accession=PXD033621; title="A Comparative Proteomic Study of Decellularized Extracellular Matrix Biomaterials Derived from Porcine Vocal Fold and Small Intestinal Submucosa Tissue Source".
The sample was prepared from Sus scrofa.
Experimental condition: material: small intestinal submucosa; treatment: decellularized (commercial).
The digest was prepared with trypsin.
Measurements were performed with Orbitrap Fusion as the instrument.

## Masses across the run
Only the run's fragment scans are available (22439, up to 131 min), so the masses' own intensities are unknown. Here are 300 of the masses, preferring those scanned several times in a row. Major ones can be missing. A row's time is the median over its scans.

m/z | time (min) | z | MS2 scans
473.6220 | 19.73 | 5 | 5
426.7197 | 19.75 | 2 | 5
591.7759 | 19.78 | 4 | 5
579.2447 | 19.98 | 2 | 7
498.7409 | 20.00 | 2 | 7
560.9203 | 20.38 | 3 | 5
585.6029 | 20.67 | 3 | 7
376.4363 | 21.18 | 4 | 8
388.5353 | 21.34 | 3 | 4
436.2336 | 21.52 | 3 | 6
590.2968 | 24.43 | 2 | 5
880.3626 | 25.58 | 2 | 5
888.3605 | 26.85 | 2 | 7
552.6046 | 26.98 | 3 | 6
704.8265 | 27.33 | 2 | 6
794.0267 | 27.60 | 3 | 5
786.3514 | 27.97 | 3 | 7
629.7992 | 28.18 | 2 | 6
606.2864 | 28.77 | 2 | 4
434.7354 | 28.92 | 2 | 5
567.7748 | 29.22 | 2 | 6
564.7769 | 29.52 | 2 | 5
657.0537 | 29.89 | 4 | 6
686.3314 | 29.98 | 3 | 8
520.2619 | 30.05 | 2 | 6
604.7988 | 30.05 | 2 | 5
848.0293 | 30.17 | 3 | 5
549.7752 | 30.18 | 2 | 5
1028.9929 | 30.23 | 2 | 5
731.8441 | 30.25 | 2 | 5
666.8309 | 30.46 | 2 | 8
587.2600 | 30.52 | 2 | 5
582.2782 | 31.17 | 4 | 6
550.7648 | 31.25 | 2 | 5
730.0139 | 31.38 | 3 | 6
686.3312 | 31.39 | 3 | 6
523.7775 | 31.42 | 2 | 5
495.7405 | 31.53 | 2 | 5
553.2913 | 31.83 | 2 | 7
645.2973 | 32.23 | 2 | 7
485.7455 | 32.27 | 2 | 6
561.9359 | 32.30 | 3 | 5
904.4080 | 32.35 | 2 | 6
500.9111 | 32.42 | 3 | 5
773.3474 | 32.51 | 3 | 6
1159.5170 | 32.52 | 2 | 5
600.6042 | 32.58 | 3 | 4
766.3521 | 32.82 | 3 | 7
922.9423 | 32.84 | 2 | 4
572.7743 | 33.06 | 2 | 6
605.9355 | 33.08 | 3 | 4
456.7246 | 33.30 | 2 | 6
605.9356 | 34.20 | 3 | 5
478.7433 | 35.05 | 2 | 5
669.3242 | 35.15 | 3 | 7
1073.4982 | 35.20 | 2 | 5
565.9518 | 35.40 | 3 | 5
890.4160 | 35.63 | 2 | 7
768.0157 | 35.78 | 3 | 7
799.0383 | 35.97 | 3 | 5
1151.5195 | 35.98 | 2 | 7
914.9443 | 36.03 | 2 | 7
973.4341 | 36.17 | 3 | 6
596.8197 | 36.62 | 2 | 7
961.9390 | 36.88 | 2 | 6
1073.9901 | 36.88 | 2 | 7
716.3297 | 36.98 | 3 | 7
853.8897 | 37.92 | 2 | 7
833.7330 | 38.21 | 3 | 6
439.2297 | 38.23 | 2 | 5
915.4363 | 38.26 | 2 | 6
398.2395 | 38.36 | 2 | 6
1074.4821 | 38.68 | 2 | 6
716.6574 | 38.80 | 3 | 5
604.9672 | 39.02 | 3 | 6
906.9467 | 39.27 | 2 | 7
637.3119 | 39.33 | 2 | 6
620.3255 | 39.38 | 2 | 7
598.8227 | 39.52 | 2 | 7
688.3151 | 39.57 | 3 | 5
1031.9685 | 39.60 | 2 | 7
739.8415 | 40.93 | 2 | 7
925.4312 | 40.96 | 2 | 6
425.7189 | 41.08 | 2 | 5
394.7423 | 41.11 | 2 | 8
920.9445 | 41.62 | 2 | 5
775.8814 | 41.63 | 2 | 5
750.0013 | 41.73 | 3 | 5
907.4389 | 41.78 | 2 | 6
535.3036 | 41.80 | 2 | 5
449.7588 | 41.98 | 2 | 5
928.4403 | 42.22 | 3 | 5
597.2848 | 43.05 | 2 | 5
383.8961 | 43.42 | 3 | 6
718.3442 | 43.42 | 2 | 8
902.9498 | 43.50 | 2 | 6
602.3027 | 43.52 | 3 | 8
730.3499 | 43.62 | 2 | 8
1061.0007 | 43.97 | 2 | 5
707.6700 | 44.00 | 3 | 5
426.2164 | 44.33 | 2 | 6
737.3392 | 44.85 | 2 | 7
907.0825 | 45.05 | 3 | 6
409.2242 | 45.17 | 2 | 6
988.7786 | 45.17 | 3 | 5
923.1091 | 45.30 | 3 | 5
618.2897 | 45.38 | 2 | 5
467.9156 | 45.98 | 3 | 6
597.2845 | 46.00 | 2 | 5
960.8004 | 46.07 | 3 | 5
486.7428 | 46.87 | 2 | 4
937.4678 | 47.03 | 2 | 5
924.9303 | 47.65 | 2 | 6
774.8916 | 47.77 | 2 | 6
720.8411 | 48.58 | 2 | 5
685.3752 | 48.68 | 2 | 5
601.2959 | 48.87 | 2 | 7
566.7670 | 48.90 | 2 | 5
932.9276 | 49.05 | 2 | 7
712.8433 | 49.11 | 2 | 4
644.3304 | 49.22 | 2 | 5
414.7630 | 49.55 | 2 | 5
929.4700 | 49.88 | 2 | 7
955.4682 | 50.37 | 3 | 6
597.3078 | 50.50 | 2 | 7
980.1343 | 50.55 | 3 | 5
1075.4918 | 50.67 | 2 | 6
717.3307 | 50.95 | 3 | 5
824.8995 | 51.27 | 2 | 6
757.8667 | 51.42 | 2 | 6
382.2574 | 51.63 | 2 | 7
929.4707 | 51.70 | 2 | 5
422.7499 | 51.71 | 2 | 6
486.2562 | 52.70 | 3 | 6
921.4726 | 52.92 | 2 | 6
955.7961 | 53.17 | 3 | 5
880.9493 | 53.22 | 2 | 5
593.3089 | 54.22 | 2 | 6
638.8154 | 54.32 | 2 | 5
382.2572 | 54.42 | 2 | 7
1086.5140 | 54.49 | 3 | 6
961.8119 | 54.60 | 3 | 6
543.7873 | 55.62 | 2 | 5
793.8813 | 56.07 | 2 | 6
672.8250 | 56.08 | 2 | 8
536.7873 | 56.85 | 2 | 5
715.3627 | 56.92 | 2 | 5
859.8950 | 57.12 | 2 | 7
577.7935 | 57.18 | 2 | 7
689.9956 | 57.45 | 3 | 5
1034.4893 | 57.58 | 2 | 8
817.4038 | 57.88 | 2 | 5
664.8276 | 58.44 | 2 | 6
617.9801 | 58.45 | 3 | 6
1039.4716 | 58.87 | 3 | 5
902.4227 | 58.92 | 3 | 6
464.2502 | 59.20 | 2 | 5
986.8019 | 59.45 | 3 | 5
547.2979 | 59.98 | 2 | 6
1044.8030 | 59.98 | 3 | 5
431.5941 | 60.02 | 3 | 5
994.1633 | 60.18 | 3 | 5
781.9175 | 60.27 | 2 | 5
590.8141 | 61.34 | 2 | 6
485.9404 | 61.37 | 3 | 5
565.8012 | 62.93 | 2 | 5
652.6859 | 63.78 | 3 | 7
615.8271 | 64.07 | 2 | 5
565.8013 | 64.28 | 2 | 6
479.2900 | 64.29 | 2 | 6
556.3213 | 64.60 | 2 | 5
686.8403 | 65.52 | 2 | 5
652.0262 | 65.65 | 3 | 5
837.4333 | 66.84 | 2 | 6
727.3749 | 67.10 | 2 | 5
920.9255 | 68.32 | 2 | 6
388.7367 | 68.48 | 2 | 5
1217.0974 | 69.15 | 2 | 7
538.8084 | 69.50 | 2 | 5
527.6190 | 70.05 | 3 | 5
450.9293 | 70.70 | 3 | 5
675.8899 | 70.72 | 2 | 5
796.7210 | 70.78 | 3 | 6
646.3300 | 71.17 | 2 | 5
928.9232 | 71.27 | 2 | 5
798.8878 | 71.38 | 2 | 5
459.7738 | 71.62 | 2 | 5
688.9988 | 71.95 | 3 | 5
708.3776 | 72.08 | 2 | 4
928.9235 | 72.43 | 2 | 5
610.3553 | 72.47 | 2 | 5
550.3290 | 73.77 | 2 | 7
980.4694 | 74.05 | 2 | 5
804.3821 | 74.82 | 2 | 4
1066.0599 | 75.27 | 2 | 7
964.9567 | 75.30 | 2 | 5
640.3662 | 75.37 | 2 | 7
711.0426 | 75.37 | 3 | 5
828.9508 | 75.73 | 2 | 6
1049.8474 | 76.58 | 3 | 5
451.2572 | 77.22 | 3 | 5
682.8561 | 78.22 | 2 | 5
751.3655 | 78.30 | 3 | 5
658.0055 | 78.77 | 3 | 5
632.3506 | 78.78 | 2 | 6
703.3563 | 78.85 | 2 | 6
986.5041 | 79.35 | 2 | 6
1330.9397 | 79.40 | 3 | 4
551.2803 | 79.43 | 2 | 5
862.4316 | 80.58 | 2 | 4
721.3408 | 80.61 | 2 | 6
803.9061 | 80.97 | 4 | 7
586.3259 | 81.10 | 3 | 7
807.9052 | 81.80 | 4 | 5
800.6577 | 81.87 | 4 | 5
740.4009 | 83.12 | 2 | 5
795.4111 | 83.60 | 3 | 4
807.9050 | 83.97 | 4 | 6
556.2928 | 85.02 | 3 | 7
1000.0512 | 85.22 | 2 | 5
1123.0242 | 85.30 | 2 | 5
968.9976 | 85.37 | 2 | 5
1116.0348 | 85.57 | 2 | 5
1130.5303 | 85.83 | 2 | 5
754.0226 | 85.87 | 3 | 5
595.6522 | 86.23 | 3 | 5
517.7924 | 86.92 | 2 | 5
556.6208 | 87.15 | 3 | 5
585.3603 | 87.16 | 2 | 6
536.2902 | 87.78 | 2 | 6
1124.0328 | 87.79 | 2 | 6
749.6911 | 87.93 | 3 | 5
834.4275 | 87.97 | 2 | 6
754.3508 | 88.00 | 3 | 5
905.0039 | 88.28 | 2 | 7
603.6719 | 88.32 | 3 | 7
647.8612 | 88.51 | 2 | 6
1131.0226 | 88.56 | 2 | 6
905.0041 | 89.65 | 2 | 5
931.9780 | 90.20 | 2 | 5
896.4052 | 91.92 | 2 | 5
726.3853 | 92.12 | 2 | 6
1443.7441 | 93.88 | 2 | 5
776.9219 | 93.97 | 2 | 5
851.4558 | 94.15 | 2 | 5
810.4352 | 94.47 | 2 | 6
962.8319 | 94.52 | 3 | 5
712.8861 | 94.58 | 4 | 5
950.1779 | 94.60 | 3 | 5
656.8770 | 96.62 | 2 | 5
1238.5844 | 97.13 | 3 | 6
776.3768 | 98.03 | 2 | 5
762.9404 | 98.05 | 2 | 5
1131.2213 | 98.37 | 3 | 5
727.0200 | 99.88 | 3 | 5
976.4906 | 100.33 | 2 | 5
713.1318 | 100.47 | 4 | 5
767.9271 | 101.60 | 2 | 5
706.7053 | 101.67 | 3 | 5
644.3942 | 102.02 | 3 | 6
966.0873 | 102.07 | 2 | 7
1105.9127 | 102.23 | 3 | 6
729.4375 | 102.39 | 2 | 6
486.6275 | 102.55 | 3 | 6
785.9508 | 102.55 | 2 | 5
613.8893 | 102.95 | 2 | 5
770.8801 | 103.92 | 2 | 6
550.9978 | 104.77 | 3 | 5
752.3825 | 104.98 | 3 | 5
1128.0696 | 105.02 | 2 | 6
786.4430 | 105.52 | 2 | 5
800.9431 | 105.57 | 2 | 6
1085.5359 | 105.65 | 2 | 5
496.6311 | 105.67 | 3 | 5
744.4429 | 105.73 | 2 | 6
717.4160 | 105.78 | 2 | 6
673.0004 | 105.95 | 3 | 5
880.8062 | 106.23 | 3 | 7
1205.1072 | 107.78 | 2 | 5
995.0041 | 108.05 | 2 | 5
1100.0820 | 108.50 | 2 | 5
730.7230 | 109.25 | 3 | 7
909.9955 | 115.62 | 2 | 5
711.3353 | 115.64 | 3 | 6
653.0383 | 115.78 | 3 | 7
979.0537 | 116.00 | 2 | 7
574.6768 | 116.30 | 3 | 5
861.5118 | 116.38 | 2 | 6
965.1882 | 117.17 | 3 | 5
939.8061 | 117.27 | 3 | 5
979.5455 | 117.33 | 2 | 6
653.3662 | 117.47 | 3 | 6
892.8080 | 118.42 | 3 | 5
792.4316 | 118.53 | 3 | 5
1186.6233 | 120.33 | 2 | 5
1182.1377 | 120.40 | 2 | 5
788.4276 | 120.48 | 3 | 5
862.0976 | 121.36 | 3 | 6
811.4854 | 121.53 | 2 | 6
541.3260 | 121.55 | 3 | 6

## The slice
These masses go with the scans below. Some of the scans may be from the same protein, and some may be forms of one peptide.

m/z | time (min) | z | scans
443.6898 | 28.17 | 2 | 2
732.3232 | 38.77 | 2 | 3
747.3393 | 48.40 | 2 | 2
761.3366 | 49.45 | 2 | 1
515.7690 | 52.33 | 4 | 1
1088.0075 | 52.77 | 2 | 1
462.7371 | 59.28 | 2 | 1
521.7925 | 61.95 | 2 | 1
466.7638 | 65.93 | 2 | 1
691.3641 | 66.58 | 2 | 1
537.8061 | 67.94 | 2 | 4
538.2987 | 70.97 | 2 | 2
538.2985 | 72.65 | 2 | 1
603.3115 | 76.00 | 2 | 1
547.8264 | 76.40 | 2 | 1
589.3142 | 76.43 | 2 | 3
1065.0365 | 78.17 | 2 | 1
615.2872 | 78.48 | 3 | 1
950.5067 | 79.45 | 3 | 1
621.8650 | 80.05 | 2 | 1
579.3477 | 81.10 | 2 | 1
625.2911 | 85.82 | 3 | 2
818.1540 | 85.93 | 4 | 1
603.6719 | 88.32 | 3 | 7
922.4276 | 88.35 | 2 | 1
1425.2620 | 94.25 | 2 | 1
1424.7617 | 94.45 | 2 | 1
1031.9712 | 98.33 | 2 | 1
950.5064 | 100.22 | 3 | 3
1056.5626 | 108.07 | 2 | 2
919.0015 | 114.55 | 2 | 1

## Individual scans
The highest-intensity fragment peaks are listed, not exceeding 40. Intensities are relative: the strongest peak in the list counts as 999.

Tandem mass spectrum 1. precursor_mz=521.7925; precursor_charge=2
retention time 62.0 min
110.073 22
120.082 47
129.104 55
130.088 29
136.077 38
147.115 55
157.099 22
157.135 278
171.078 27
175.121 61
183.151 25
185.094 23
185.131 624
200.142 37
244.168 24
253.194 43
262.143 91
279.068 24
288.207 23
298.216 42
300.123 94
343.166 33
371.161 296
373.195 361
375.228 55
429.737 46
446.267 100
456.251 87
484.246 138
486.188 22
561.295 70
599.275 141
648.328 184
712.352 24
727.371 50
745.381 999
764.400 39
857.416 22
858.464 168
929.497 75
Identified fragments: 147.115 y1 | 262.143 y2 | 375.228 y3 | 446.267 y4 | 561.295 y5 | 648.328 y6 | 745.381 y7 | 373.195 y7^2 | 858.464 y8 | 429.737 y8^2 | 929.497 y9 | 185.131 b2 | 298.216 b3 | 129.104 y1-18 | 130.088 y1-17 | 727.371 y7-18 | 456.251 y9-18^2 | 157.135 a2 | 157.099 internal PS-28 | 185.094 internal PS | 300.123 internal PSD | 371.161 internal PSDA | 484.246 internal PSDAI | 599.275 internal PSDAID
Candidates:
1) LALPSDAIDK [near certain, 99%]
From: Fatty acid binding protein 6 (FABP6, A0A4X1TYQ0)

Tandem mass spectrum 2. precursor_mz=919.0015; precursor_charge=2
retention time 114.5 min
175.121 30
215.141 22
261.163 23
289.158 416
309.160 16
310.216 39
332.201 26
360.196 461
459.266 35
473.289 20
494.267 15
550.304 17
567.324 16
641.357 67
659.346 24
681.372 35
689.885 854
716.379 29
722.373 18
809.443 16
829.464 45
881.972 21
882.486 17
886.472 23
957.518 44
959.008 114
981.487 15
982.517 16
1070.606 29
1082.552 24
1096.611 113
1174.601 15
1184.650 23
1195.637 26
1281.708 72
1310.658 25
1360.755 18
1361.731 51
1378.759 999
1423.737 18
Identified fragments: 175.121 y1 | 473.289 y4 | 716.379 y6 | 829.464 y7 | 957.518 y8 | 1070.606 y9 | 1184.650 y10 | 1281.708 y11 | 641.357 y11^2 | 1378.759 y12 | 689.885 y12^2 | 289.158 b2 | 360.196 b3 | 459.266 b4 | 1360.755 y12-18 | 1361.731 y12-17 | 681.372 y12-17^2 | 261.163 a2 | 332.201 a3 | 309.160 internal PPN | 550.304 internal PPNLQ
Candidates:
1) [Formyl]-LFAVPPNLQLNEQGLR [very likely, 85%]
2) something unlisted [long shot, 15%]
From: Collagen alpha-2(VI) chain (A0A480W6C8)

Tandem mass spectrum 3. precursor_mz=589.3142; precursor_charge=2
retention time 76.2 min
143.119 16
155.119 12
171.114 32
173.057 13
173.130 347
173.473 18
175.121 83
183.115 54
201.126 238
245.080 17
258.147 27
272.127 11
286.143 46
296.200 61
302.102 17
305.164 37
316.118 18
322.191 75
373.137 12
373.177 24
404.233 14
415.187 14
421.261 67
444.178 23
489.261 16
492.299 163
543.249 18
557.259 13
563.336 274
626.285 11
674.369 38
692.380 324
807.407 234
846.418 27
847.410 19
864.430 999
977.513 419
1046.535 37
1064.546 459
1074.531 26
Identified fragments: 175.121 y1 | 322.191 y2 | 421.261 y3 | 492.299 y4 | 563.336 y5 | 692.380 y6 | 807.407 y7 | 864.430 y8 | 977.513 y9 | 489.261 y9^2 | 1064.546 y10 | 201.126 b2 | 305.164 y2-17 | 404.233 y3-17 | 674.369 y6-18 | 846.418 y8-18 | 847.410 y8-17 | 1046.535 y10-18 | 183.115 b2-18 | 296.200 b3-18 | 173.130 a2 | 143.119 internal LG-28 | 171.114 internal LG | 173.057 internal GD | 245.080 internal DE | 258.147 internal SLG | 272.127 internal EAA | 286.143 internal LGD | 302.102 internal GDE | 316.118 internal DEA | 373.137 internal GDEA | 373.177 internal SLGD | 415.187 internal LGDE
Candidates:
1) ISLGDEAAVFR [near certain, 99%]
From: Collagen alpha-2(VI) chain (A0A480W6C8)

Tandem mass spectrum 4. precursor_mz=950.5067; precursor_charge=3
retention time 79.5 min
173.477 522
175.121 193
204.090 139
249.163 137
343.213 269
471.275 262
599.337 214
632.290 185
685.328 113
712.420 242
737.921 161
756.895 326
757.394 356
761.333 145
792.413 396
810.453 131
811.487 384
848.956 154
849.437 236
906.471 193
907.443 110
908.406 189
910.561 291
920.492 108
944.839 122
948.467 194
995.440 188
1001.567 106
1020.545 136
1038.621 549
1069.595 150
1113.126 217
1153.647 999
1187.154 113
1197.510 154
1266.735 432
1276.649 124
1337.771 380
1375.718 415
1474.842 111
Identified fragments: 175.121 y1 | 471.275 y5 | 599.337 y7 | 712.420 y8 | 811.487 y9 | 910.561 y10 | 1038.621 y11 | 1153.647 y12 | 1266.735 y13 | 1337.771 y14 | 1474.842 y15 | 737.921 y15^2 | 1113.126 y23^2 | 948.467 b8 | 1276.649 b12 | 1375.718 b13 | 756.895 b14^2 | 792.413 b15^2 | 848.956 b16^2 | 906.471 b17^2 | 249.163 a2 | 944.839 precursor-17^3 | 757.394 b14^2 13C
Candidates:
1) YLNSFSHVGTGIVHAIN[Deamidated]QVVLGAPAGAR [near certain, 99%]
From: Collagen alpha-2(VI) chain (A0A480W6C8)

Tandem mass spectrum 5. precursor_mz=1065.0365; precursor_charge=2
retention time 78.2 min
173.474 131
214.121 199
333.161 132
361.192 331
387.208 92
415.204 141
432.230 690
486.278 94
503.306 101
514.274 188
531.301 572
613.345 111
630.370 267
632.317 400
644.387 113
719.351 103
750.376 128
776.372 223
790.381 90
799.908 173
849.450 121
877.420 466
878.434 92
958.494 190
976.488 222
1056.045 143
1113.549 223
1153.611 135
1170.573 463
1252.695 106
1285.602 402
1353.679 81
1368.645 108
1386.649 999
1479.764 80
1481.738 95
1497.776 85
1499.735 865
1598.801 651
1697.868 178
Identified fragments: 632.317 y6 | 719.351 y7 | 776.372 y8 | 877.420 y9 | 976.488 y10 | 1113.549 y11 | 1170.573 y12 | 1285.602 y13 | 1386.649 y14 | 1499.735 y15 | 750.376 y15^2 | 1598.801 y16 | 799.908 y16^2 | 1697.868 y17 | 849.450 y17^2 | 958.494 y19^2 | 214.121 b2 | 361.192 b3 | 432.230 b4 | 531.301 b5 | 630.370 b6 | 1153.611 b11 | 1252.695 b12 | 1497.776 b15 | 878.434 b17^2 | 1368.645 y14-18 | 1481.738 y15-18 | 415.204 b4-17 | 514.274 b5-17 | 613.345 b6-17 | 1479.764 b15-18 | 503.306 a5 | 1056.045 precursor-18^2 | 333.161 internal NFA
Candidates:
1) VNFAVVITDGHVTGSPC[Carboxymethyl]GGIK [near certain, 98%]
From: Collagen alpha-2(VI) chain (A0A480W6C8)

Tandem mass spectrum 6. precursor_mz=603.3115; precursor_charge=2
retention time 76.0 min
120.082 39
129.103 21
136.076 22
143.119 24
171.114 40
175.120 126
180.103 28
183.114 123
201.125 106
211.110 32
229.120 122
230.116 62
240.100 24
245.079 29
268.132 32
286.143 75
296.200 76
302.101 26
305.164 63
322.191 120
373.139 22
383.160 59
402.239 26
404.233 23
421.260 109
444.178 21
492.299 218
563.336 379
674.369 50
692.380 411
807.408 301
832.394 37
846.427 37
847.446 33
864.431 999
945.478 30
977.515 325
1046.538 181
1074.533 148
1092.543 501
Against scan 3, this peptide measures about 27.99 Da heavier. Shared peaks include that scan's y2, y3, y4, y5, y6, y7, y8 and y9. Moved by the same mass: that scan's b2 to 229.120, y10 to 1092.543.
Identified fragments: 175.120 y1 | 322.191 y2 | 421.260 y3 | 492.299 y4 | 563.336 y5 | 692.380 y6 | 807.408 y7 | 864.431 y8 | 977.515 y9 | 1092.543 y10 | 229.120 b2 | 305.164 y2-17 | 404.233 y3-17 | 674.369 y6-18 | 846.427 y8-18 | 1074.533 y10-18 | 211.110 b2-18 | 201.125 a2 | 143.119 internal LG-28 | 171.114 internal LG | 245.079 internal DE | 268.132 internal S[Formyl]LG-18 | 286.143 internal S[Formyl]LG | 302.101 internal GDE | 373.139 internal GDEA | 120.082 imm(F)
Candidates:
1) IS[Formyl]LGDEAAVFR [likely, 75%]
2) [Formyl]-ISLGDEAAVFR [long shot, 15%]
The peaks do not settle the modification site.
From: Collagen alpha-2(VI) chain (A0A480W6C8)

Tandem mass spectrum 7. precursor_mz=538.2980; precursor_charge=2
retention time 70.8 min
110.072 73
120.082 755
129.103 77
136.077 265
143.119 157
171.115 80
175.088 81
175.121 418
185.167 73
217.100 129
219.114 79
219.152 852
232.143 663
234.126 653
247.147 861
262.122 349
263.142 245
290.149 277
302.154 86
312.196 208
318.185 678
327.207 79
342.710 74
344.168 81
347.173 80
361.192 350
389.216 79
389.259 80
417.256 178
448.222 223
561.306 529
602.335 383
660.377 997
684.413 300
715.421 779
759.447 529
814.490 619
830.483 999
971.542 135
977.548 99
Identified fragments: 175.121 y1 | 290.149 y2 | 389.216 y3 | 602.335 y5 | 715.421 y6 | 814.490 y7 | 262.122 b2 | 361.192 b3 | 344.168 b3-17 | 234.126 a2 | 327.207 internal VIN | 120.082 imm(F)
Candidates:
1) NFVINVVN[Deamidated]R [near certain, 99%]
From: Collagen alpha-2(VI) chain (A0A480W6C8)

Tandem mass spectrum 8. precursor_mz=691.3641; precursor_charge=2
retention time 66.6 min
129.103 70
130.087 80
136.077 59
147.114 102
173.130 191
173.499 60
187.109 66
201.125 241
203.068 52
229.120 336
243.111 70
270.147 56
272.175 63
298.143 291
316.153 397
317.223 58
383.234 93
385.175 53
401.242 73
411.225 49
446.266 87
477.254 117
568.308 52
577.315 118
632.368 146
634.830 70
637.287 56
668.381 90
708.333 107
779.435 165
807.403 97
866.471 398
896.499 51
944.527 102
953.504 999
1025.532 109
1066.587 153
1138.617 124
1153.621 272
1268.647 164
Identified fragments: 147.114 y1 | 317.223 y3 | 446.266 y4 | 632.368 y5 | 779.435 y6 | 866.471 y7 | 953.504 y8 | 477.254 y8^2 | 1066.587 y9 | 1153.621 y10 | 577.315 y10^2 | 1268.647 y11 | 634.830 y11^2 | 229.120 b2 | 316.153 b3 | 129.103 y1-18 | 130.087 y1-17 | 568.308 y10-18^2 | 298.143 b3-18 | 411.225 b4-18 | 201.125 a2 | 203.068 internal DS
Candidates:
1) IDSLSSFK[Carboxymethyl]EAVK [likely, 75%]
2) something unlisted [long shot, 25%]
From: Collagen alpha-2(VI) chain (A0A480W6C8), if the peptide is right

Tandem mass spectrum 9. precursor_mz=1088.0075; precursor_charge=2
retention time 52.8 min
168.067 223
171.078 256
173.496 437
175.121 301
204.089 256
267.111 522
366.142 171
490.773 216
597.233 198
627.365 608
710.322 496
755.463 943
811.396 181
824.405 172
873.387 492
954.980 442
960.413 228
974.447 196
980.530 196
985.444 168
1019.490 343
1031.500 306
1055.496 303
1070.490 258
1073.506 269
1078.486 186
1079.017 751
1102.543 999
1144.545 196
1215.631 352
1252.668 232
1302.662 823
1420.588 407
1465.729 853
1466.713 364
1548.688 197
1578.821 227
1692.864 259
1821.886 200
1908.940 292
Identified fragments: 175.121 y1 | 627.365 y5 | 755.463 y6 | 1031.500 y8 | 1102.543 y9 | 1215.631 y10 | 1302.662 y11 | 1465.729 y12 | 1578.821 y13 | 1692.864 y14 | 1821.886 y15 | 1908.940 y16 | 954.980 y16^2 | 1019.490 y17^2 | 267.111 b2 | 597.233 b5 | 710.322 b6 | 873.387 b7 | 960.413 b8 | 1073.506 b9 | 1144.545 b10 | 1420.588 b12 | 1548.688 b13 | 1055.496 b9-18 | 1079.017 precursor-18^2
Candidates:
1) HESENLYSIAC[Carboxymethyl]DKPQQVR [near certain, 99%]
From: Collagen alpha-2(VI) chain (A0A480W6C8)

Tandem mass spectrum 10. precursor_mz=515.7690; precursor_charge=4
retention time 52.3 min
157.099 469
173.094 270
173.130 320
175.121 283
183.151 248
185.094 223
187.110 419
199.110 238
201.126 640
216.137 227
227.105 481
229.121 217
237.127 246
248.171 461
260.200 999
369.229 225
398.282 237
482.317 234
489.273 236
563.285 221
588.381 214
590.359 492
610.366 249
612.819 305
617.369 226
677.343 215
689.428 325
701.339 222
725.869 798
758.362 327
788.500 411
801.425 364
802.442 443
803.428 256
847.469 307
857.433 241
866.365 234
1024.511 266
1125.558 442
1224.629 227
Identified fragments: 260.200 y2 | 489.273 y4 | 617.369 y5 | 1024.511 y8 | 1125.558 y9 | 563.285 y9^2 | 1224.629 y10 | 612.819 y10^2 | 677.343 y11^2 | 725.869 y12^2 | 185.094 b2 | 610.366 b6 | 157.099 a2
Candidates:
1) SPSKPLPEVTDEYKNDLK [near certain, 99%]
From: Kelch like family member 23 (SSB, A0A8D1RS28)

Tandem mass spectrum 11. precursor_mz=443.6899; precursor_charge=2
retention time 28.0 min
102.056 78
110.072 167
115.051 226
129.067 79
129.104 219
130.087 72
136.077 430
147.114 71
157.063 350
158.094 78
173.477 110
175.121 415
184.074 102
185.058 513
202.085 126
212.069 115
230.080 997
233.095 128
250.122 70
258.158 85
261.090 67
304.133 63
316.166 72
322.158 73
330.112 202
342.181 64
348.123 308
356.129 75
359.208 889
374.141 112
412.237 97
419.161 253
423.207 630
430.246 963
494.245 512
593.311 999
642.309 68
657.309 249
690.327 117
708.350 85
Identified fragments: 175.121 y1 | 322.158 y2 | 423.207 y3 | 494.245 y4 | 657.309 y5 | 230.080 b2 | 158.094 y1-17 | 258.158 y2-64 | 359.208 y3-64 | 430.246 y4-64 | 593.311 y5-64 | 212.069 b2-18 | 202.085 a2 | 136.077 imm(Y)
Candidates:
1) NN[Deamidated]YATM[Oxidation]R [likely, 65%]
2) N[Deamidated]NYATM[Oxidation]R [long shot, 35%]
The peaks do not settle the modification site.
From: Collagen alpha-2(VI) chain (A0A480W6C8)

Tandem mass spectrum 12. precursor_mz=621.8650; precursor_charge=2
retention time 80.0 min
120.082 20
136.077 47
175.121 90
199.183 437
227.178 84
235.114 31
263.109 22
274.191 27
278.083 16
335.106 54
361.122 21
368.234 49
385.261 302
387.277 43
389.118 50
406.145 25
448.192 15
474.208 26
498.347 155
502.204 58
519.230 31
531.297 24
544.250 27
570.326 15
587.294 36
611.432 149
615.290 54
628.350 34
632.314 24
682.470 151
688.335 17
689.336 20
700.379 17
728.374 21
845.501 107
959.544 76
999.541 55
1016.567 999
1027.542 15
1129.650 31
Identified fragments: 175.121 y1 | 385.261 y3 | 498.347 y4 | 611.432 y5 | 682.470 y6 | 845.501 y7 | 959.544 y8 | 1016.567 y9 | 1129.650 y10 | 227.178 b2 | 632.314 b6 | 368.234 y3-17 | 999.541 y9-17 | 544.250 b5-17 | 615.290 b6-17 | 728.374 b7-17 | 199.183 a2 | 278.083 internal NM[Dioxidation] | 335.106 internal GNM[Dioxidation] | 406.145 internal GNM[Dioxidation]A | 448.192 internal IGNM[Dioxidation]
Candidates:
1) LIGNM[Dioxidation]ALLPIR [very likely, 90%]
From: Actin-related protein 2/3 complex subunit 3 (A0A480F2X2)

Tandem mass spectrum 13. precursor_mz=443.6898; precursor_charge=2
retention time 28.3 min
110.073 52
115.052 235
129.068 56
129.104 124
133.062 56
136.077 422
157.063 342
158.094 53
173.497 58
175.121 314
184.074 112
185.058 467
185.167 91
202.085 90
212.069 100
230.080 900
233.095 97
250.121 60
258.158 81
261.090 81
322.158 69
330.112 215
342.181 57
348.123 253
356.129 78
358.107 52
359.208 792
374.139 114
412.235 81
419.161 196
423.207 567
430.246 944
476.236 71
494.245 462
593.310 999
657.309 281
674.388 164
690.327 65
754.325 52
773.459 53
Identified fragments: 175.121 y1 | 322.158 y2 | 423.207 y3 | 494.245 y4 | 657.309 y5 | 230.080 b2 | 158.094 y1-17 | 258.158 y2-64 | 359.208 y3-64 | 430.246 y4-64 | 476.236 y4-18 | 593.310 y5-64 | 754.325 y6-17 | 212.069 b2-18 | 202.085 a2 | 136.077 imm(Y)
Candidates:
1) N[Deamidated]NYATM[Oxidation]R [toss-up, 55%]
2) NN[Deamidated]YATM[Oxidation]R [toss-up, 45%]
The peaks do not settle the modification site.
From: Collagen alpha-2(VI) chain (A0A480W6C8)

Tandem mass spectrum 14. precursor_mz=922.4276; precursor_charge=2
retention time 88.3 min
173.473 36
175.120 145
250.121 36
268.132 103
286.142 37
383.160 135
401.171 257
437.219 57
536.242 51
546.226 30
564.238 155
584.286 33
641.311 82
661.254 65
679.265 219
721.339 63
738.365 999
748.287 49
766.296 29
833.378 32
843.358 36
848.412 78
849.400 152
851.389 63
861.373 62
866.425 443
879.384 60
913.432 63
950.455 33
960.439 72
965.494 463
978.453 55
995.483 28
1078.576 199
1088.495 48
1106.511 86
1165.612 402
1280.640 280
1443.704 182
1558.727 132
Identified fragments: 175.120 y1 | 437.219 y3 | 584.286 y4 | 641.311 y5 | 738.365 y6 | 866.425 y7 | 965.494 y8 | 1078.576 y9 | 1165.612 y10 | 1280.640 y11 | 1443.704 y12 | 1558.727 y13 | 286.142 b2 | 401.171 b3 | 564.238 b4 | 679.265 b5 | 766.296 b6 | 879.384 b7 | 978.453 b8 | 1106.511 b9 | 721.339 y6-17 | 848.412 y7-18 | 849.400 y7-17 | 268.132 b2-18 | 383.160 b3-18 | 546.226 b4-18 | 661.254 b5-18 | 748.287 b6-18 | 861.373 b7-18 | 960.439 b8-18 | 1088.495 b9-18 | 536.242 a4 | 851.389 a7 | 950.455 a8 | 913.432 precursor-18^2
Candidates:
1) [Formyl]-EKDYDSLVQPGFFDR [very likely, 85%]
2) something unlisted [long shot, 15%]
From: Collagen alpha-2(VI) chain (A0A480W6C8)

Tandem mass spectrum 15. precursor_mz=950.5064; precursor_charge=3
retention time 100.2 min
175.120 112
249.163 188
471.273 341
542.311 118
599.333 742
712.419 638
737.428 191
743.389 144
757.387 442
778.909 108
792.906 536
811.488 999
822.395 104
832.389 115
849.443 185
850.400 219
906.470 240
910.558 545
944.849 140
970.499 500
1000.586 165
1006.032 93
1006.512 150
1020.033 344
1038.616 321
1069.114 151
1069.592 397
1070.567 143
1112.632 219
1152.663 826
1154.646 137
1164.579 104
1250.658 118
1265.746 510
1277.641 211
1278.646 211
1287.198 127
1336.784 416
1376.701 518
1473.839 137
The same precursor as scan 4, but 21 min later. A modification may sit on another residue here, which would move the fragments between the two sites. Shared peaks include that scan's b17^2, y1, y5, y7, y8, y9, y10 and y11.
Identified fragments: 175.120 y1 | 471.273 y5 | 542.311 y6 | 599.333 y7 | 712.419 y8 | 811.488 y9 | 910.558 y10 | 1038.616 y11 | 1152.663 y12 | 1265.746 y13 | 1336.784 y14 | 1473.839 y15 | 737.428 y15^2 | 1000.586 y21^2 | 1069.114 y22^2 | 1112.632 y23^2 | 1287.198 y26^2 | 1277.641 b12 | 1376.701 b13 | 757.387 b14^2 | 792.906 b15^2 | 849.443 b16^2 | 906.470 b17^2 | 970.499 b18^2 | 1020.033 b19^2 | 249.163 a2 | 944.849 precursor-17^3 | 1278.646 b12 13C
Candidates:
1) YLN[Deamidated]SFSHVGTGIVHAINQVVLGAPAGAR [very likely, 95%]
From: Collagen alpha-2(VI) chain (A0A480W6C8)

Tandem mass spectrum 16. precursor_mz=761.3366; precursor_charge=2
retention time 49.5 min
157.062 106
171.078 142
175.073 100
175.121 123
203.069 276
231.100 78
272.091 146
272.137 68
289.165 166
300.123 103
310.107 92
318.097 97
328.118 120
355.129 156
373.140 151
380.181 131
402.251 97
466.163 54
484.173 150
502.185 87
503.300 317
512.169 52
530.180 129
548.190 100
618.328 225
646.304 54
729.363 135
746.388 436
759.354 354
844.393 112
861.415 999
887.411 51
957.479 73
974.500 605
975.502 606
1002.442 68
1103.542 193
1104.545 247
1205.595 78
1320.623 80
Identified fragments: 175.121 y1 | 289.165 y2 | 402.251 y3 | 503.300 y4 | 618.328 y5 | 746.388 y6 | 861.415 y7 | 974.500 y8 | 1103.542 y9 | 203.069 b2 | 318.097 b3 | 548.190 b5 | 272.137 y2-17 | 729.363 y6-17 | 844.393 y7-17 | 957.479 y8-17 | 530.180 b5-18 | 175.073 a2 | 231.100 internal TE | 975.502 y8 13C | 1104.545 y9 13C
Candidates:
1) SDS[Formyl]TEIDQDTINR [toss-up, 55%]
2) SDST[Formyl]EIDQDTINR [long shot, 20%]
3) [Formyl]-SDSTEIDQDTINR [long shot, 10%]
4) something unlisted [long shot, 15%]
The peaks do not settle the modification site.
From: Collagen alpha-2(VI) chain (A0A480W6C8)

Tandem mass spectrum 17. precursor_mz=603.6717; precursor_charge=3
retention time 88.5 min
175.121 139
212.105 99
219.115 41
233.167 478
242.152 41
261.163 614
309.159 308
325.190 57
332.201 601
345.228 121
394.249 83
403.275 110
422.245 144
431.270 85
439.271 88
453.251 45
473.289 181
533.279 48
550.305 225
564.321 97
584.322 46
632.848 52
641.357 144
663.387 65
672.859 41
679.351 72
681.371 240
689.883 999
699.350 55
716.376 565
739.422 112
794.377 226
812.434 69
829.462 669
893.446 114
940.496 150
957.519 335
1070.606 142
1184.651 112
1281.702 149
Relative to scan 2, this peptide measures about 28.00 Da lighter. The peaks in common include scan 2's y6, y7, y8, y9, y10, y11, y11^2 and y12^2. Moved by the same mass: that scan's b2 to 261.163, b3 to 332.201, b4 to 431.270.
Identified fragments: 175.121 y1 | 345.228 y3 | 473.289 y4 | 716.376 y6 | 829.462 y7 | 957.519 y8 | 1070.606 y9 | 1184.651 y10 | 1281.702 y11 | 641.357 y11^2 | 689.883 y12^2 | 261.163 b2 | 332.201 b3 | 431.270 b4 | 739.422 b7 | 584.322 y5-18 | 699.350 y6-17 | 812.434 y7-17 | 940.496 y8-17 | 632.848 y11-17^2 | 681.371 y12-17^2 | 233.167 a2 | 403.275 a4 | 212.105 internal PN | 219.115 internal FA | 242.152 internal LQ | 309.159 internal PPN | 325.190 internal PNL | 422.245 internal PPNL | 453.251 internal PNLQ | 550.305 internal PPNLQ | 663.387 internal PPNLQL
Candidates:
1) LFAVPPNLQLNEQGLR [near certain, 99%]
From: Collagen alpha-2(VI) chain (A0A480W6C8)

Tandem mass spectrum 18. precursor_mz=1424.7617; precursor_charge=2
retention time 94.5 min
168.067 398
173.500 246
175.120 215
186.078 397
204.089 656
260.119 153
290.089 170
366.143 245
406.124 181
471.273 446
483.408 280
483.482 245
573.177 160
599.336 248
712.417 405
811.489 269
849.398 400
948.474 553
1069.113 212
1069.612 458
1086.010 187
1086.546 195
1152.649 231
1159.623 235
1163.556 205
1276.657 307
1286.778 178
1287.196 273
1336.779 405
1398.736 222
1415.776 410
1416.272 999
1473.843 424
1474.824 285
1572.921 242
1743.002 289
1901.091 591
Compared with scan 15, this peptide measures about 0.99 Da lighter. Shared peaks include that scan's y5, y7, y8, y9, y12, y14, y15 and y22^2. Moved by the same mass: that scan's b12 to 1276.657.
Identified fragments: 175.120 y1 | 471.273 y5 | 599.336 y7 | 712.417 y8 | 811.489 y9 | 1152.649 y12 | 1336.779 y14 | 1473.843 y15 | 1572.921 y16 | 1743.002 y18 | 1901.091 y20 | 1069.113 y22^2 | 849.398 b7 | 948.474 b8 | 1163.556 b11 | 1276.657 b12 | 1415.776 precursor-18^2 | 1416.272 precursor-17^2 | 1069.612 y22^2 13C
Candidates:
1) YLNSFSHVGTGIVHAINQVVLGAPAGAR [near certain, 99%]
From: Collagen alpha-2(VI) chain (A0A480W6C8)

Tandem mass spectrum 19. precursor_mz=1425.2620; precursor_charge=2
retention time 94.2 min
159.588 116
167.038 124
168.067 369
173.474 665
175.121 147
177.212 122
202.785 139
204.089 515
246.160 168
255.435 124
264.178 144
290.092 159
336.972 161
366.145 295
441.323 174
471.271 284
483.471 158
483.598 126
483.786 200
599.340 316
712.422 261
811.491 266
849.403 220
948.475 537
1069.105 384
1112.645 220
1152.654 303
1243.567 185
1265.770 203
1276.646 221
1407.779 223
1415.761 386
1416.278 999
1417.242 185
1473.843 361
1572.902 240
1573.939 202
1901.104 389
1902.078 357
Identified fragments: 175.121 y1 | 246.160 y2 | 471.271 y5 | 599.340 y7 | 712.422 y8 | 811.491 y9 | 1152.654 y12 | 1265.770 y13 | 1473.843 y15 | 1572.902 y16 | 1901.104 y20 | 1069.105 y22^2 | 1112.645 y23^2 | 849.403 b7 | 948.475 b8 | 1276.646 b12 | 1415.761 precursor-18^2 | 1416.278 precursor-17^2
Candidates:
1) YLNSFSHVGTGIVHAINQVVLGAPAGAR isolated at M+1 [very likely, 90%]
From: Collagen alpha-2(VI) chain (A0A480W6C8)

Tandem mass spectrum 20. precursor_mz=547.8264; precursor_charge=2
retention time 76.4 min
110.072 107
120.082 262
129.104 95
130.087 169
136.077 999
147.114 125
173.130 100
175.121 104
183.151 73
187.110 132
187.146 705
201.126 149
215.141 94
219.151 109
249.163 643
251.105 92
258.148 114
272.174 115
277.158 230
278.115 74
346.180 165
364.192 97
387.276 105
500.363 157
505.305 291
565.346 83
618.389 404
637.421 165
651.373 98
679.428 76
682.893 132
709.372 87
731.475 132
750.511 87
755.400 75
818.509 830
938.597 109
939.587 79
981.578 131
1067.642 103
Identified fragments: 147.114 y1 | 505.305 y5 | 618.389 y6 | 731.475 y7 | 818.509 y8 | 981.578 y9 | 277.158 b2 | 364.192 b3 | 129.104 y1-18 | 130.087 y1-17 | 346.180 b3-18 | 249.163 a2 | 173.130 internal SI-28 | 187.146 internal TL-28 | 201.126 internal SI | 215.141 internal TL | 251.105 internal YS | 258.148 internal LGS | 136.077 imm(Y)
Candidates:
1) LYSILGSTLK [near certain, 99%]
From: WD repeat-containing protein 1 (WDR1, A0A4X1SGI0)

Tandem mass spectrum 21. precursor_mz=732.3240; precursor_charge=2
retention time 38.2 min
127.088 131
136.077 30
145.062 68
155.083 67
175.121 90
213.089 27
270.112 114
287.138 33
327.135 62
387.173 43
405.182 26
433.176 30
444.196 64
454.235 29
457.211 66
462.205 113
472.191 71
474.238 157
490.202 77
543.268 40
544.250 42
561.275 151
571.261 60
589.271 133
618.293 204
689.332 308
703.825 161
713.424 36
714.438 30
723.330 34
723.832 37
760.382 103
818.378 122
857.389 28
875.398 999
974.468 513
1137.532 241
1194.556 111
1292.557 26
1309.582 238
Identified fragments: 175.121 y1 | 474.238 y4 | 561.275 y5 | 618.293 y6 | 689.332 y7 | 818.378 y8 | 875.398 y9 | 974.468 y10 | 1137.532 y11 | 1194.556 y12 | 1309.582 y13 | 703.825 y14^2 | 155.083 b2 | 270.112 b3 | 327.135 b4 | 490.202 b5 | 589.271 b6 | 287.138 y2-17 | 457.211 y4-17 | 544.250 y5-17 | 857.389 y9-18 | 1292.557 y13-17 | 472.191 b5-18 | 571.261 b6-18 | 127.088 a2 | 462.205 a5 | 723.330 precursor-18^2 | 145.062 internal GS | 213.089 internal PD | 433.176 internal PDGY | 136.077 imm(Y) | 723.832 precursor-18^2 13C
Candidates:
1) GPDGYVGEAGSP[Oxidation]GER [likely, 75%]
2) something unlisted [long shot, 25%]
From: Collagen alpha-2(VI) chain (A0A480W6C8), if the peptide is right

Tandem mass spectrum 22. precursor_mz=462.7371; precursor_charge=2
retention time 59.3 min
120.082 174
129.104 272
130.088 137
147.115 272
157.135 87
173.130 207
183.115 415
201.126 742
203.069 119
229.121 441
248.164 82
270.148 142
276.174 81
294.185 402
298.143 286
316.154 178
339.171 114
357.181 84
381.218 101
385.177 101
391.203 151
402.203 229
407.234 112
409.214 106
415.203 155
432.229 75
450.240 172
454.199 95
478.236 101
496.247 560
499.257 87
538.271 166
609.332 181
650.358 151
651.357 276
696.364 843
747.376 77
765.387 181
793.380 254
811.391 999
Identified fragments: 147.115 y1 | 294.185 y2 | 409.214 y3 | 496.247 y4 | 609.332 y5 | 696.364 y6 | 811.391 y7 | 229.121 b2 | 316.154 b3 | 129.104 y1-18 | 130.088 y1-17 | 276.174 y2-18 | 391.203 y3-18 | 478.236 y4-18 | 793.380 y7-18 | 298.143 b3-18 | 201.126 a2 | 203.069 internal DS | 120.082 imm(F)
Candidates:
1) IDSLSS[Formyl]FK [toss-up, 50%]
2) IDSLS[Formyl]SFK [toss-up, 40%]
The peaks do not settle the modification site.
From: Collagen alpha-2(VI) chain (A0A480W6C8)

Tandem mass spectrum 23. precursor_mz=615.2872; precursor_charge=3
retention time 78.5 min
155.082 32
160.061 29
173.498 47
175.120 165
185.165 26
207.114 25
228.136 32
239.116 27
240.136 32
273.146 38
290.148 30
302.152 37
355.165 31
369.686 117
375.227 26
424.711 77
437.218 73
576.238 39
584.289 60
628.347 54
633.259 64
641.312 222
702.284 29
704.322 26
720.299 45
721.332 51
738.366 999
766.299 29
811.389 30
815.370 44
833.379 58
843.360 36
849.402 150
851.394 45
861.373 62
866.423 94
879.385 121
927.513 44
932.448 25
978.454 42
The same neutral mass as scan 14, at another charge, but 10 min earlier. A modification may sit on another residue here, which would move the fragments between the two sites. The peaks in common include scan 14's b7, b8, y1, y3, y4, y5, y6 and y7.
Identified fragments: 175.120 y1 | 290.148 y2 | 437.218 y3 | 584.289 y4 | 641.312 y5 | 738.366 y6 | 369.686 y6^2 | 866.423 y7 | 766.299 b6 | 879.385 b7 | 978.454 b8 | 704.322 b12^2 | 721.332 y6-17 | 849.402 y7-17 | 424.711 y7-18^2 | 240.136 b2-18 | 355.165 b3-18 | 633.259 b5-18 | 861.373 b7-18 | 155.082 internal PG | 228.136 internal VQ | 302.152 internal PGF
Candidates:
1) EKDYDS[Formyl]LVQPGFFDR [very likely, 90%]
From: Collagen alpha-2(VI) chain (A0A480W6C8)

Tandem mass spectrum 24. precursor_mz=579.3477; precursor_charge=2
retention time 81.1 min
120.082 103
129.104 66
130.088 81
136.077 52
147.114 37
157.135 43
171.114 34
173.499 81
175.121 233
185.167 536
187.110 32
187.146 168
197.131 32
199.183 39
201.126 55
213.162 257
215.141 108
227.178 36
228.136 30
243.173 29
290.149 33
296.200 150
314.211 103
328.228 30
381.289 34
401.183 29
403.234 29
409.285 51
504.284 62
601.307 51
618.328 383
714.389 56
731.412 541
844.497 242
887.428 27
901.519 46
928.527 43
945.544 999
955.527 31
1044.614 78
Identified fragments: 175.121 y1 | 290.149 y2 | 403.234 y3 | 504.284 y4 | 618.328 y5 | 731.412 y6 | 844.497 y7 | 945.544 y8 | 1044.614 y9 | 213.162 b2 | 314.211 b3 | 601.307 y5-17 | 714.389 y6-17 | 928.527 y8-17 | 296.200 b3-18 | 409.285 b4-18 | 185.167 a2 | 187.146 internal TL-28 | 197.131 internal TL-18 | 199.183 internal LL-28 | 201.126 internal VT | 215.141 internal TL | 227.178 internal LL | 228.136 internal LN | 328.228 internal TLL
Candidates:
1) LVTLLNTLDR [near certain, 99%]
From: Serine/threonine-protein phosphatase 2A activator (PTPA, A0A8W4FEW9)

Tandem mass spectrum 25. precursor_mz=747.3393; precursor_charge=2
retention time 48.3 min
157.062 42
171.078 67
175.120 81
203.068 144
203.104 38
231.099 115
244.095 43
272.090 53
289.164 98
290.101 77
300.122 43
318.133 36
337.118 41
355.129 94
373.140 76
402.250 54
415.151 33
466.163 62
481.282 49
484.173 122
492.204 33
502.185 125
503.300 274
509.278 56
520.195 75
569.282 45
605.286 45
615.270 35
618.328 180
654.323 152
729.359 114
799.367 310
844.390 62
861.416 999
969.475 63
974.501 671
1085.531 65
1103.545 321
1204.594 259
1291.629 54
Identified fragments: 175.120 y1 | 289.164 y2 | 402.250 y3 | 503.300 y4 | 618.328 y5 | 861.416 y7 | 974.501 y8 | 1103.545 y9 | 1204.594 y10 | 1291.629 y11 | 203.068 b2 | 290.101 b3 | 520.195 b5 | 729.359 y6-17 | 844.390 y7-17 | 1085.531 y9-18 | 272.090 b3-18 | 373.140 b4-18 | 502.185 b5-18 | 615.270 b6-18 | 203.104 internal TE-28 | 231.099 internal TE | 244.095 internal DQ | 300.122 internal STE-18 | 318.133 internal STE
Candidates:
1) SDSTEIDQDTINR [near certain, 99%]
From: Collagen alpha-2(VI) chain (A0A480W6C8)

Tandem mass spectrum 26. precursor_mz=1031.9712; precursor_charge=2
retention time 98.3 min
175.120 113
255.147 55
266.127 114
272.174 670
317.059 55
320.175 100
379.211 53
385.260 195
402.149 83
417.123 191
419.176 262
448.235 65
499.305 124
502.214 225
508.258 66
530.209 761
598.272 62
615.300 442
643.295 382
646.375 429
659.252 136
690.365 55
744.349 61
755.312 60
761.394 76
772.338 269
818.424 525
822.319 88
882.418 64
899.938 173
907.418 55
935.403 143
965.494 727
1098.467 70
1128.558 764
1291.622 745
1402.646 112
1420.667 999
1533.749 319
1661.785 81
Identified fragments: 175.120 y1 | 272.174 y2 | 385.260 y3 | 499.305 y4 | 646.375 y5 | 818.424 y7 | 965.494 y8 | 1128.558 y9 | 1291.622 y10 | 1420.667 y11 | 1533.749 y12 | 899.938 y14^2 | 402.149 b3 | 530.209 b4 | 643.295 b5 | 772.338 b6 | 935.403 b7 | 1098.467 b8 | 255.147 y2-17 | 1402.646 y11-18 | 755.312 b6-17 | 502.214 a4 | 615.300 a5 | 266.127 internal HQ | 379.211 internal HQI | 417.123 internal C[Trioxidation]HQ | 508.258 internal HQIE
Candidates:
1) IC[Trioxidation]HQIEYYFGDFNLPR [very likely, 90%]
From: Kelch like family member 23 (SSB, A0A8D1RS28)

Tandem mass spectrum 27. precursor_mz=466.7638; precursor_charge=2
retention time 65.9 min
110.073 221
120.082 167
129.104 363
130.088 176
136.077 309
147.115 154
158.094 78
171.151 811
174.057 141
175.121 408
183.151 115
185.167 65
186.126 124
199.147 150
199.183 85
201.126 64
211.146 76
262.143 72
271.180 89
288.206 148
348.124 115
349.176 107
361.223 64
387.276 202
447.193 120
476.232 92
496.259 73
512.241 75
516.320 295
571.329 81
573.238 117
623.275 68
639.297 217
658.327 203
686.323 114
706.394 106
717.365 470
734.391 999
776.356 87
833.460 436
Identified fragments: 175.121 y1 | 288.206 y2 | 387.276 y3 | 516.320 y4 | 734.391 y5 | 833.460 y6 | 199.147 b2 | 158.094 y1-17 | 271.180 y2-17 | 717.365 y5-17 | 171.151 a2 | 348.124 internal W[Dioxidation]E | 447.193 internal VW[Dioxidation]E
Candidates:
1) VVW[Dioxidation]EVLR [very likely, 90%]
From: Kelch like family member 23 (SSB, A0A8D1RS28)

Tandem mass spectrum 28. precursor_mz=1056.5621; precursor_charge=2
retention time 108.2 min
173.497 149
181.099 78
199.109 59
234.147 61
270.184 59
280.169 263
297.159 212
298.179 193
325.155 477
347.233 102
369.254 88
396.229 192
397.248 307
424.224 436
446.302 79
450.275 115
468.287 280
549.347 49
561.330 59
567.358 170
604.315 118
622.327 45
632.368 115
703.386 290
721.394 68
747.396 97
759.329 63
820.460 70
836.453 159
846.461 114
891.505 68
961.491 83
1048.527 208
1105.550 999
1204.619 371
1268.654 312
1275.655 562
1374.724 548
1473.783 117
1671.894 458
Identified fragments: 234.147 y2 | 347.233 y3 | 446.302 y4 | 561.330 y5 | 632.368 y6 | 747.396 y7 | 846.461 y8 | 961.491 y9 | 1048.527 y10 | 1105.550 y11 | 1204.619 y12 | 1275.655 y13 | 1374.724 y14 | 1473.783 y15 | 1671.894 y17 | 836.453 y17^2 | 325.155 b3-17 | 424.224 b4-17 | 622.327 b6-17 | 721.394 b7-17 | 820.460 b8-17 | 891.505 b9-17 | 181.099 internal PT-18 | 199.109 internal PT | 270.184 internal VVA | 280.169 internal VPT-18 | 298.179 internal VPT | 369.254 internal VVAV | 397.248 internal VVPT | 468.287 internal PTVVA | 567.358 internal PTVVAV
Candidates:
1) QNVVPTVVAVGSDVDADVLSK [near certain, 99%]
From: Collagen alpha-2(VI) chain (A0A480W6C8)

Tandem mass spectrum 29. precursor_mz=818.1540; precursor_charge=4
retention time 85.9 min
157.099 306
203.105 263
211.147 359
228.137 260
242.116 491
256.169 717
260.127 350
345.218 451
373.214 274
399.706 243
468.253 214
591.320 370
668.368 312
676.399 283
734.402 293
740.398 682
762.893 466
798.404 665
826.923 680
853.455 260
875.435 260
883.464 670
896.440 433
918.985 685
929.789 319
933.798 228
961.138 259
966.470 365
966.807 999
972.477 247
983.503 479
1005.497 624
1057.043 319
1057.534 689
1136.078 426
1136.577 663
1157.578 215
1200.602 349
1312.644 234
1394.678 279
Identified fragments: 468.253 y4 | 668.368 y6 | 591.320 y10^2 | 762.893 y13^2 | 826.923 y14^2 | 883.464 y15^2 | 918.985 y16^2 | 983.503 y17^2 | 1057.043 y18^2 | 1136.078 y20^2 | 1200.602 y21^2 | 1312.644 y23^2 | 875.435 y23^3 | 929.789 y24^3 | 972.477 y25^3 | 1005.497 y26^3 | 1057.534 y28^3 | 157.099 b2 | 256.169 b3 | 1157.578 b11 | 228.137 internal VQ | 1136.577 y20^2 13C
Candidates:
1) VGVVQYSHEGTFEAIQLDDERIDSLSSFK [near certain, 99%]
From: Collagen alpha-2(VI) chain (A0A480W6C8)

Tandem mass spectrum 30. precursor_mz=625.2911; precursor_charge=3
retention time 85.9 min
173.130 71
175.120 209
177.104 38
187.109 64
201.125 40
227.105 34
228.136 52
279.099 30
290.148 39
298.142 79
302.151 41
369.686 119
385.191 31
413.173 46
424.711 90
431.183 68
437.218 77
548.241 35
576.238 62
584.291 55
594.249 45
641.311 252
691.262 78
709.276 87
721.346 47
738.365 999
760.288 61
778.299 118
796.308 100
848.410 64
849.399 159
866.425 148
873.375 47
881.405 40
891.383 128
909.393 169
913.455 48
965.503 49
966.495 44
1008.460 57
Relative to scan 14, this peptide measures about 30.01 Da heavier. Shared peaks include that scan's y1, y3, y4, y5, y6, y7 and y8. Moved by the same mass: scan 14's b3 to 431.183, b4 to 594.249, b5 to 709.276, b6 to 796.308, b7 to 909.393.
Identified fragments: 175.120 y1 | 290.148 y2 | 437.218 y3 | 584.291 y4 | 641.311 y5 | 738.365 y6 | 369.686 y6^2 | 866.425 y7 | 965.503 y8 | 431.183 b3 | 594.249 b4 | 709.276 b5 | 796.308 b6 | 909.393 b7 | 1008.460 b8 | 721.346 y6-17 | 848.410 y7-18 | 849.399 y7-17 | 424.711 y7-18^2 | 298.142 b2-18 | 413.173 b3-18 | 576.238 b4-18 | 691.262 b5-18 | 778.299 b6-18 | 891.383 b7-18 | 173.130 internal SL-28 | 201.125 internal SL | 228.136 internal VQ | 279.099 internal DY | 302.151 internal PGF
Candidates:
1) EK[Carboxymethyl]DYDSLVQPGFFDR [likely, 75%]
2) something unlisted [long shot, 25%]
From: Collagen alpha-2(VI) chain (A0A480W6C8), if the peptide is right

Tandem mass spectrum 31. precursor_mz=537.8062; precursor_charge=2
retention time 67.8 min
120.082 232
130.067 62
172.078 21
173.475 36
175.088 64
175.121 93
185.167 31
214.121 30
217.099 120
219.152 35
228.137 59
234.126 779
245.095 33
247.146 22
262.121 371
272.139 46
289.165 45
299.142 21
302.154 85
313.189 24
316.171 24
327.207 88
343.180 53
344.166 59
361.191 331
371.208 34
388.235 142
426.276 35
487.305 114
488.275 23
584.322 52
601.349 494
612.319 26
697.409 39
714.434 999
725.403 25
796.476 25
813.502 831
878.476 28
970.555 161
Against scan 7, this peptide measures about 0.98 Da lighter. The peaks in common include scan 7's b2, b3 and y1. Shifted by that mass: scan 7's y2 to 289.165, y3 to 388.235, y5 to 601.349, y6 to 714.434, y7 to 813.502.
Identified fragments: 175.121 y1 | 289.165 y2 | 388.235 y3 | 487.305 y4 | 601.349 y5 | 714.434 y6 | 813.502 y7 | 262.121 b2 | 361.191 b3 | 272.139 y2-17 | 371.208 y3-17 | 584.322 y5-17 | 697.409 y6-17 | 796.476 y7-17 | 245.095 b2-17 | 343.180 b3-18 | 344.166 b3-17 | 234.126 a2 | 214.121 internal NV | 219.152 internal FV-28 | 228.137 internal IN | 247.146 internal FV | 313.189 internal NVV | 327.207 internal VIN | 426.276 internal VINV | 120.082 imm(F)
Candidates:
1) NFVINVVNR [near certain, 99%]
From: Collagen alpha-2(VI) chain (A0A480W6C8)

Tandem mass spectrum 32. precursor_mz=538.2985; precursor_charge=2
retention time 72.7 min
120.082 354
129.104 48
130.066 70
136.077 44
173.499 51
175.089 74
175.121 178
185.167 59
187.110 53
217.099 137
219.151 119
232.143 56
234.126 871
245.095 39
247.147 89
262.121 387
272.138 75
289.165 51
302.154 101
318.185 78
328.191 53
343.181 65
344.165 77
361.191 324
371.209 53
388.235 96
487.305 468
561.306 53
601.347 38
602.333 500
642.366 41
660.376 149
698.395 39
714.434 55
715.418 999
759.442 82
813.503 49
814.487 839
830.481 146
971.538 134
The same precursor as scan 7, but 2 min later. A modification may sit on another residue here, which would move the fragments between the two sites. Shared peaks include scan 7's b2, b3, y1, y5, y6 and y7.
Identified fragments: 175.121 y1 | 289.165 y2 | 388.235 y3 | 487.305 y4 | 602.333 y5 | 715.418 y6 | 814.487 y7 | 262.121 b2 | 361.191 b3 | 272.138 y2-17 | 371.209 y3-17 | 698.395 y6-17 | 245.095 b2-17 | 343.181 b3-18 | 344.165 b3-17 | 234.126 a2 | 219.151 internal FV-28 | 247.147 internal FV | 328.191 internal VIN[Deamidated] | 120.082 imm(F)
Candidates:
1) NFVIN[Deamidated]VVNR [near certain, 99%]
From: Collagen alpha-2(VI) chain (A0A480W6C8)

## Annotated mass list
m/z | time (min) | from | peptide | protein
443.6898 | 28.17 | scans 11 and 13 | NN[Deamidated]YATM[Oxidation]R (site uncertain) | Collagen alpha-2(VI) chain (A0A480W6C8)
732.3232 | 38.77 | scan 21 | GPDGYVGEAGSP[Oxidation]GER (uncertain) | Collagen alpha-2(VI) chain (A0A480W6C8), if the peptide is right
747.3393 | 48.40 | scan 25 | SDSTEIDQDTINR | Collagen alpha-2(VI) chain (A0A480W6C8)
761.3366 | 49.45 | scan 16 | SDS[Formyl]TEIDQDTINR (site uncertain) | Collagen alpha-2(VI) chain (A0A480W6C8)
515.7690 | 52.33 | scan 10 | SPSKPLPEVTDEYKNDLK | SSB
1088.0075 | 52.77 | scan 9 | HESENLYSIAC[Carboxymethyl]DKPQQVR | Collagen alpha-2(VI) chain (A0A480W6C8)
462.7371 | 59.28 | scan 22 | IDSLSS[Formyl]FK (site uncertain) | Collagen alpha-2(VI) chain (A0A480W6C8)
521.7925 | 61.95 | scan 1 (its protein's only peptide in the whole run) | LALPSDAIDK | FABP6 (rests on one peptide)
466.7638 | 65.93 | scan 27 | VVW[Dioxidation]EVLR | SSB
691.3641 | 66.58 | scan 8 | IDSLSSFK[Carboxymethyl]EAVK (uncertain) | Collagen alpha-2(VI) chain (A0A480W6C8), if the peptide is right
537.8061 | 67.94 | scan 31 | NFVINVVNR | Collagen alpha-2(VI) chain (A0A480W6C8)
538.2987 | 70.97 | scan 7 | NFVINVVN[Deamidated]R | Collagen alpha-2(VI) chain (A0A480W6C8)
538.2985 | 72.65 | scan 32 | NFVIN[Deamidated]VVNR | Collagen alpha-2(VI) chain (A0A480W6C8)
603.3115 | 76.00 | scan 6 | IS[Formyl]LGDEAAVFR (site uncertain) | Collagen alpha-2(VI) chain (A0A480W6C8)
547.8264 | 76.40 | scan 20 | LYSILGSTLK | WDR1
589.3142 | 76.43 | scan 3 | ISLGDEAAVFR | Collagen alpha-2(VI) chain (A0A480W6C8)
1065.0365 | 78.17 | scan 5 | VNFAVVITDGHVTGSPC[Carboxymethyl]GGIK | Collagen alpha-2(VI) chain (A0A480W6C8)
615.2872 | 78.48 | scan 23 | EKDYDS[Formyl]LVQPGFFDR | Collagen alpha-2(VI) chain (A0A480W6C8)
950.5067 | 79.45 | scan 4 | YLNSFSHVGTGIVHAIN[Deamidated]QVVLGAPAGAR | Collagen alpha-2(VI) chain (A0A480W6C8)
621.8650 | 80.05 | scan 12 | LIGNM[Dioxidation]ALLPIR | Actin-related protein 2/3 complex subunit 3 (A0A480F2X2)
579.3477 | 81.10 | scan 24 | LVTLLNTLDR | PTPA
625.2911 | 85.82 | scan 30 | EK[Carboxymethyl]DYDSLVQPGFFDR (uncertain) | Collagen alpha-2(VI) chain (A0A480W6C8), if the peptide is right
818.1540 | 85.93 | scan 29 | VGVVQYSHEGTFEAIQLDDERIDSLSSFK | Collagen alpha-2(VI) chain (A0A480W6C8)
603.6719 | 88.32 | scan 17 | LFAVPPNLQLNEQGLR | Collagen alpha-2(VI) chain (A0A480W6C8)
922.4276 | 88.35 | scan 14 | [Formyl]-EKDYDSLVQPGFFDR | Collagen alpha-2(VI) chain (A0A480W6C8)
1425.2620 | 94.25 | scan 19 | YLNSFSHVGTGIVHAINQVVLGAPAGAR isolated at M+1 | Collagen alpha-2(VI) chain (A0A480W6C8)
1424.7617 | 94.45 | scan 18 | YLNSFSHVGTGIVHAINQVVLGAPAGAR | Collagen alpha-2(VI) chain (A0A480W6C8)
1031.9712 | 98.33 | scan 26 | IC[Trioxidation]HQIEYYFGDFNLPR | SSB
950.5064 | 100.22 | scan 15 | YLN[Deamidated]SFSHVGTGIVHAINQVVLGAPAGAR | Collagen alpha-2(VI) chain (A0A480W6C8)
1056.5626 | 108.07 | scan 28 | QNVVPTVVAVGSDVDADVLSK | Collagen alpha-2(VI) chain (A0A480W6C8)
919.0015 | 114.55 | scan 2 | [Formyl]-LFAVPPNLQLNEQGLR | Collagen alpha-2(VI) chain (A0A480W6C8)

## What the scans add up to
- Scans 2, 3, 4, 5, 6, 7, 9, 11, 13, 14, 15, 16, 17, 18, 19, 22, 23, 25, 28, 29, 31 and 32: 12 peptides of Collagen alpha-2(VI) chain (A0A480W6C8). These scans cover residues 162-182, 195-210, 222-241, 644-652, 668-696, 775-792, 918-945 and 975-1021 of its 1027 residues. Scans 8, 21 and 30 may belong here too.
- Scans 10, 26 and 27: 3 peptides of Kelch like family member 23 (SSB, A0A8D1RS28). These scans cover residues 64-79, 139-156 and 347-353 of its 448 residues.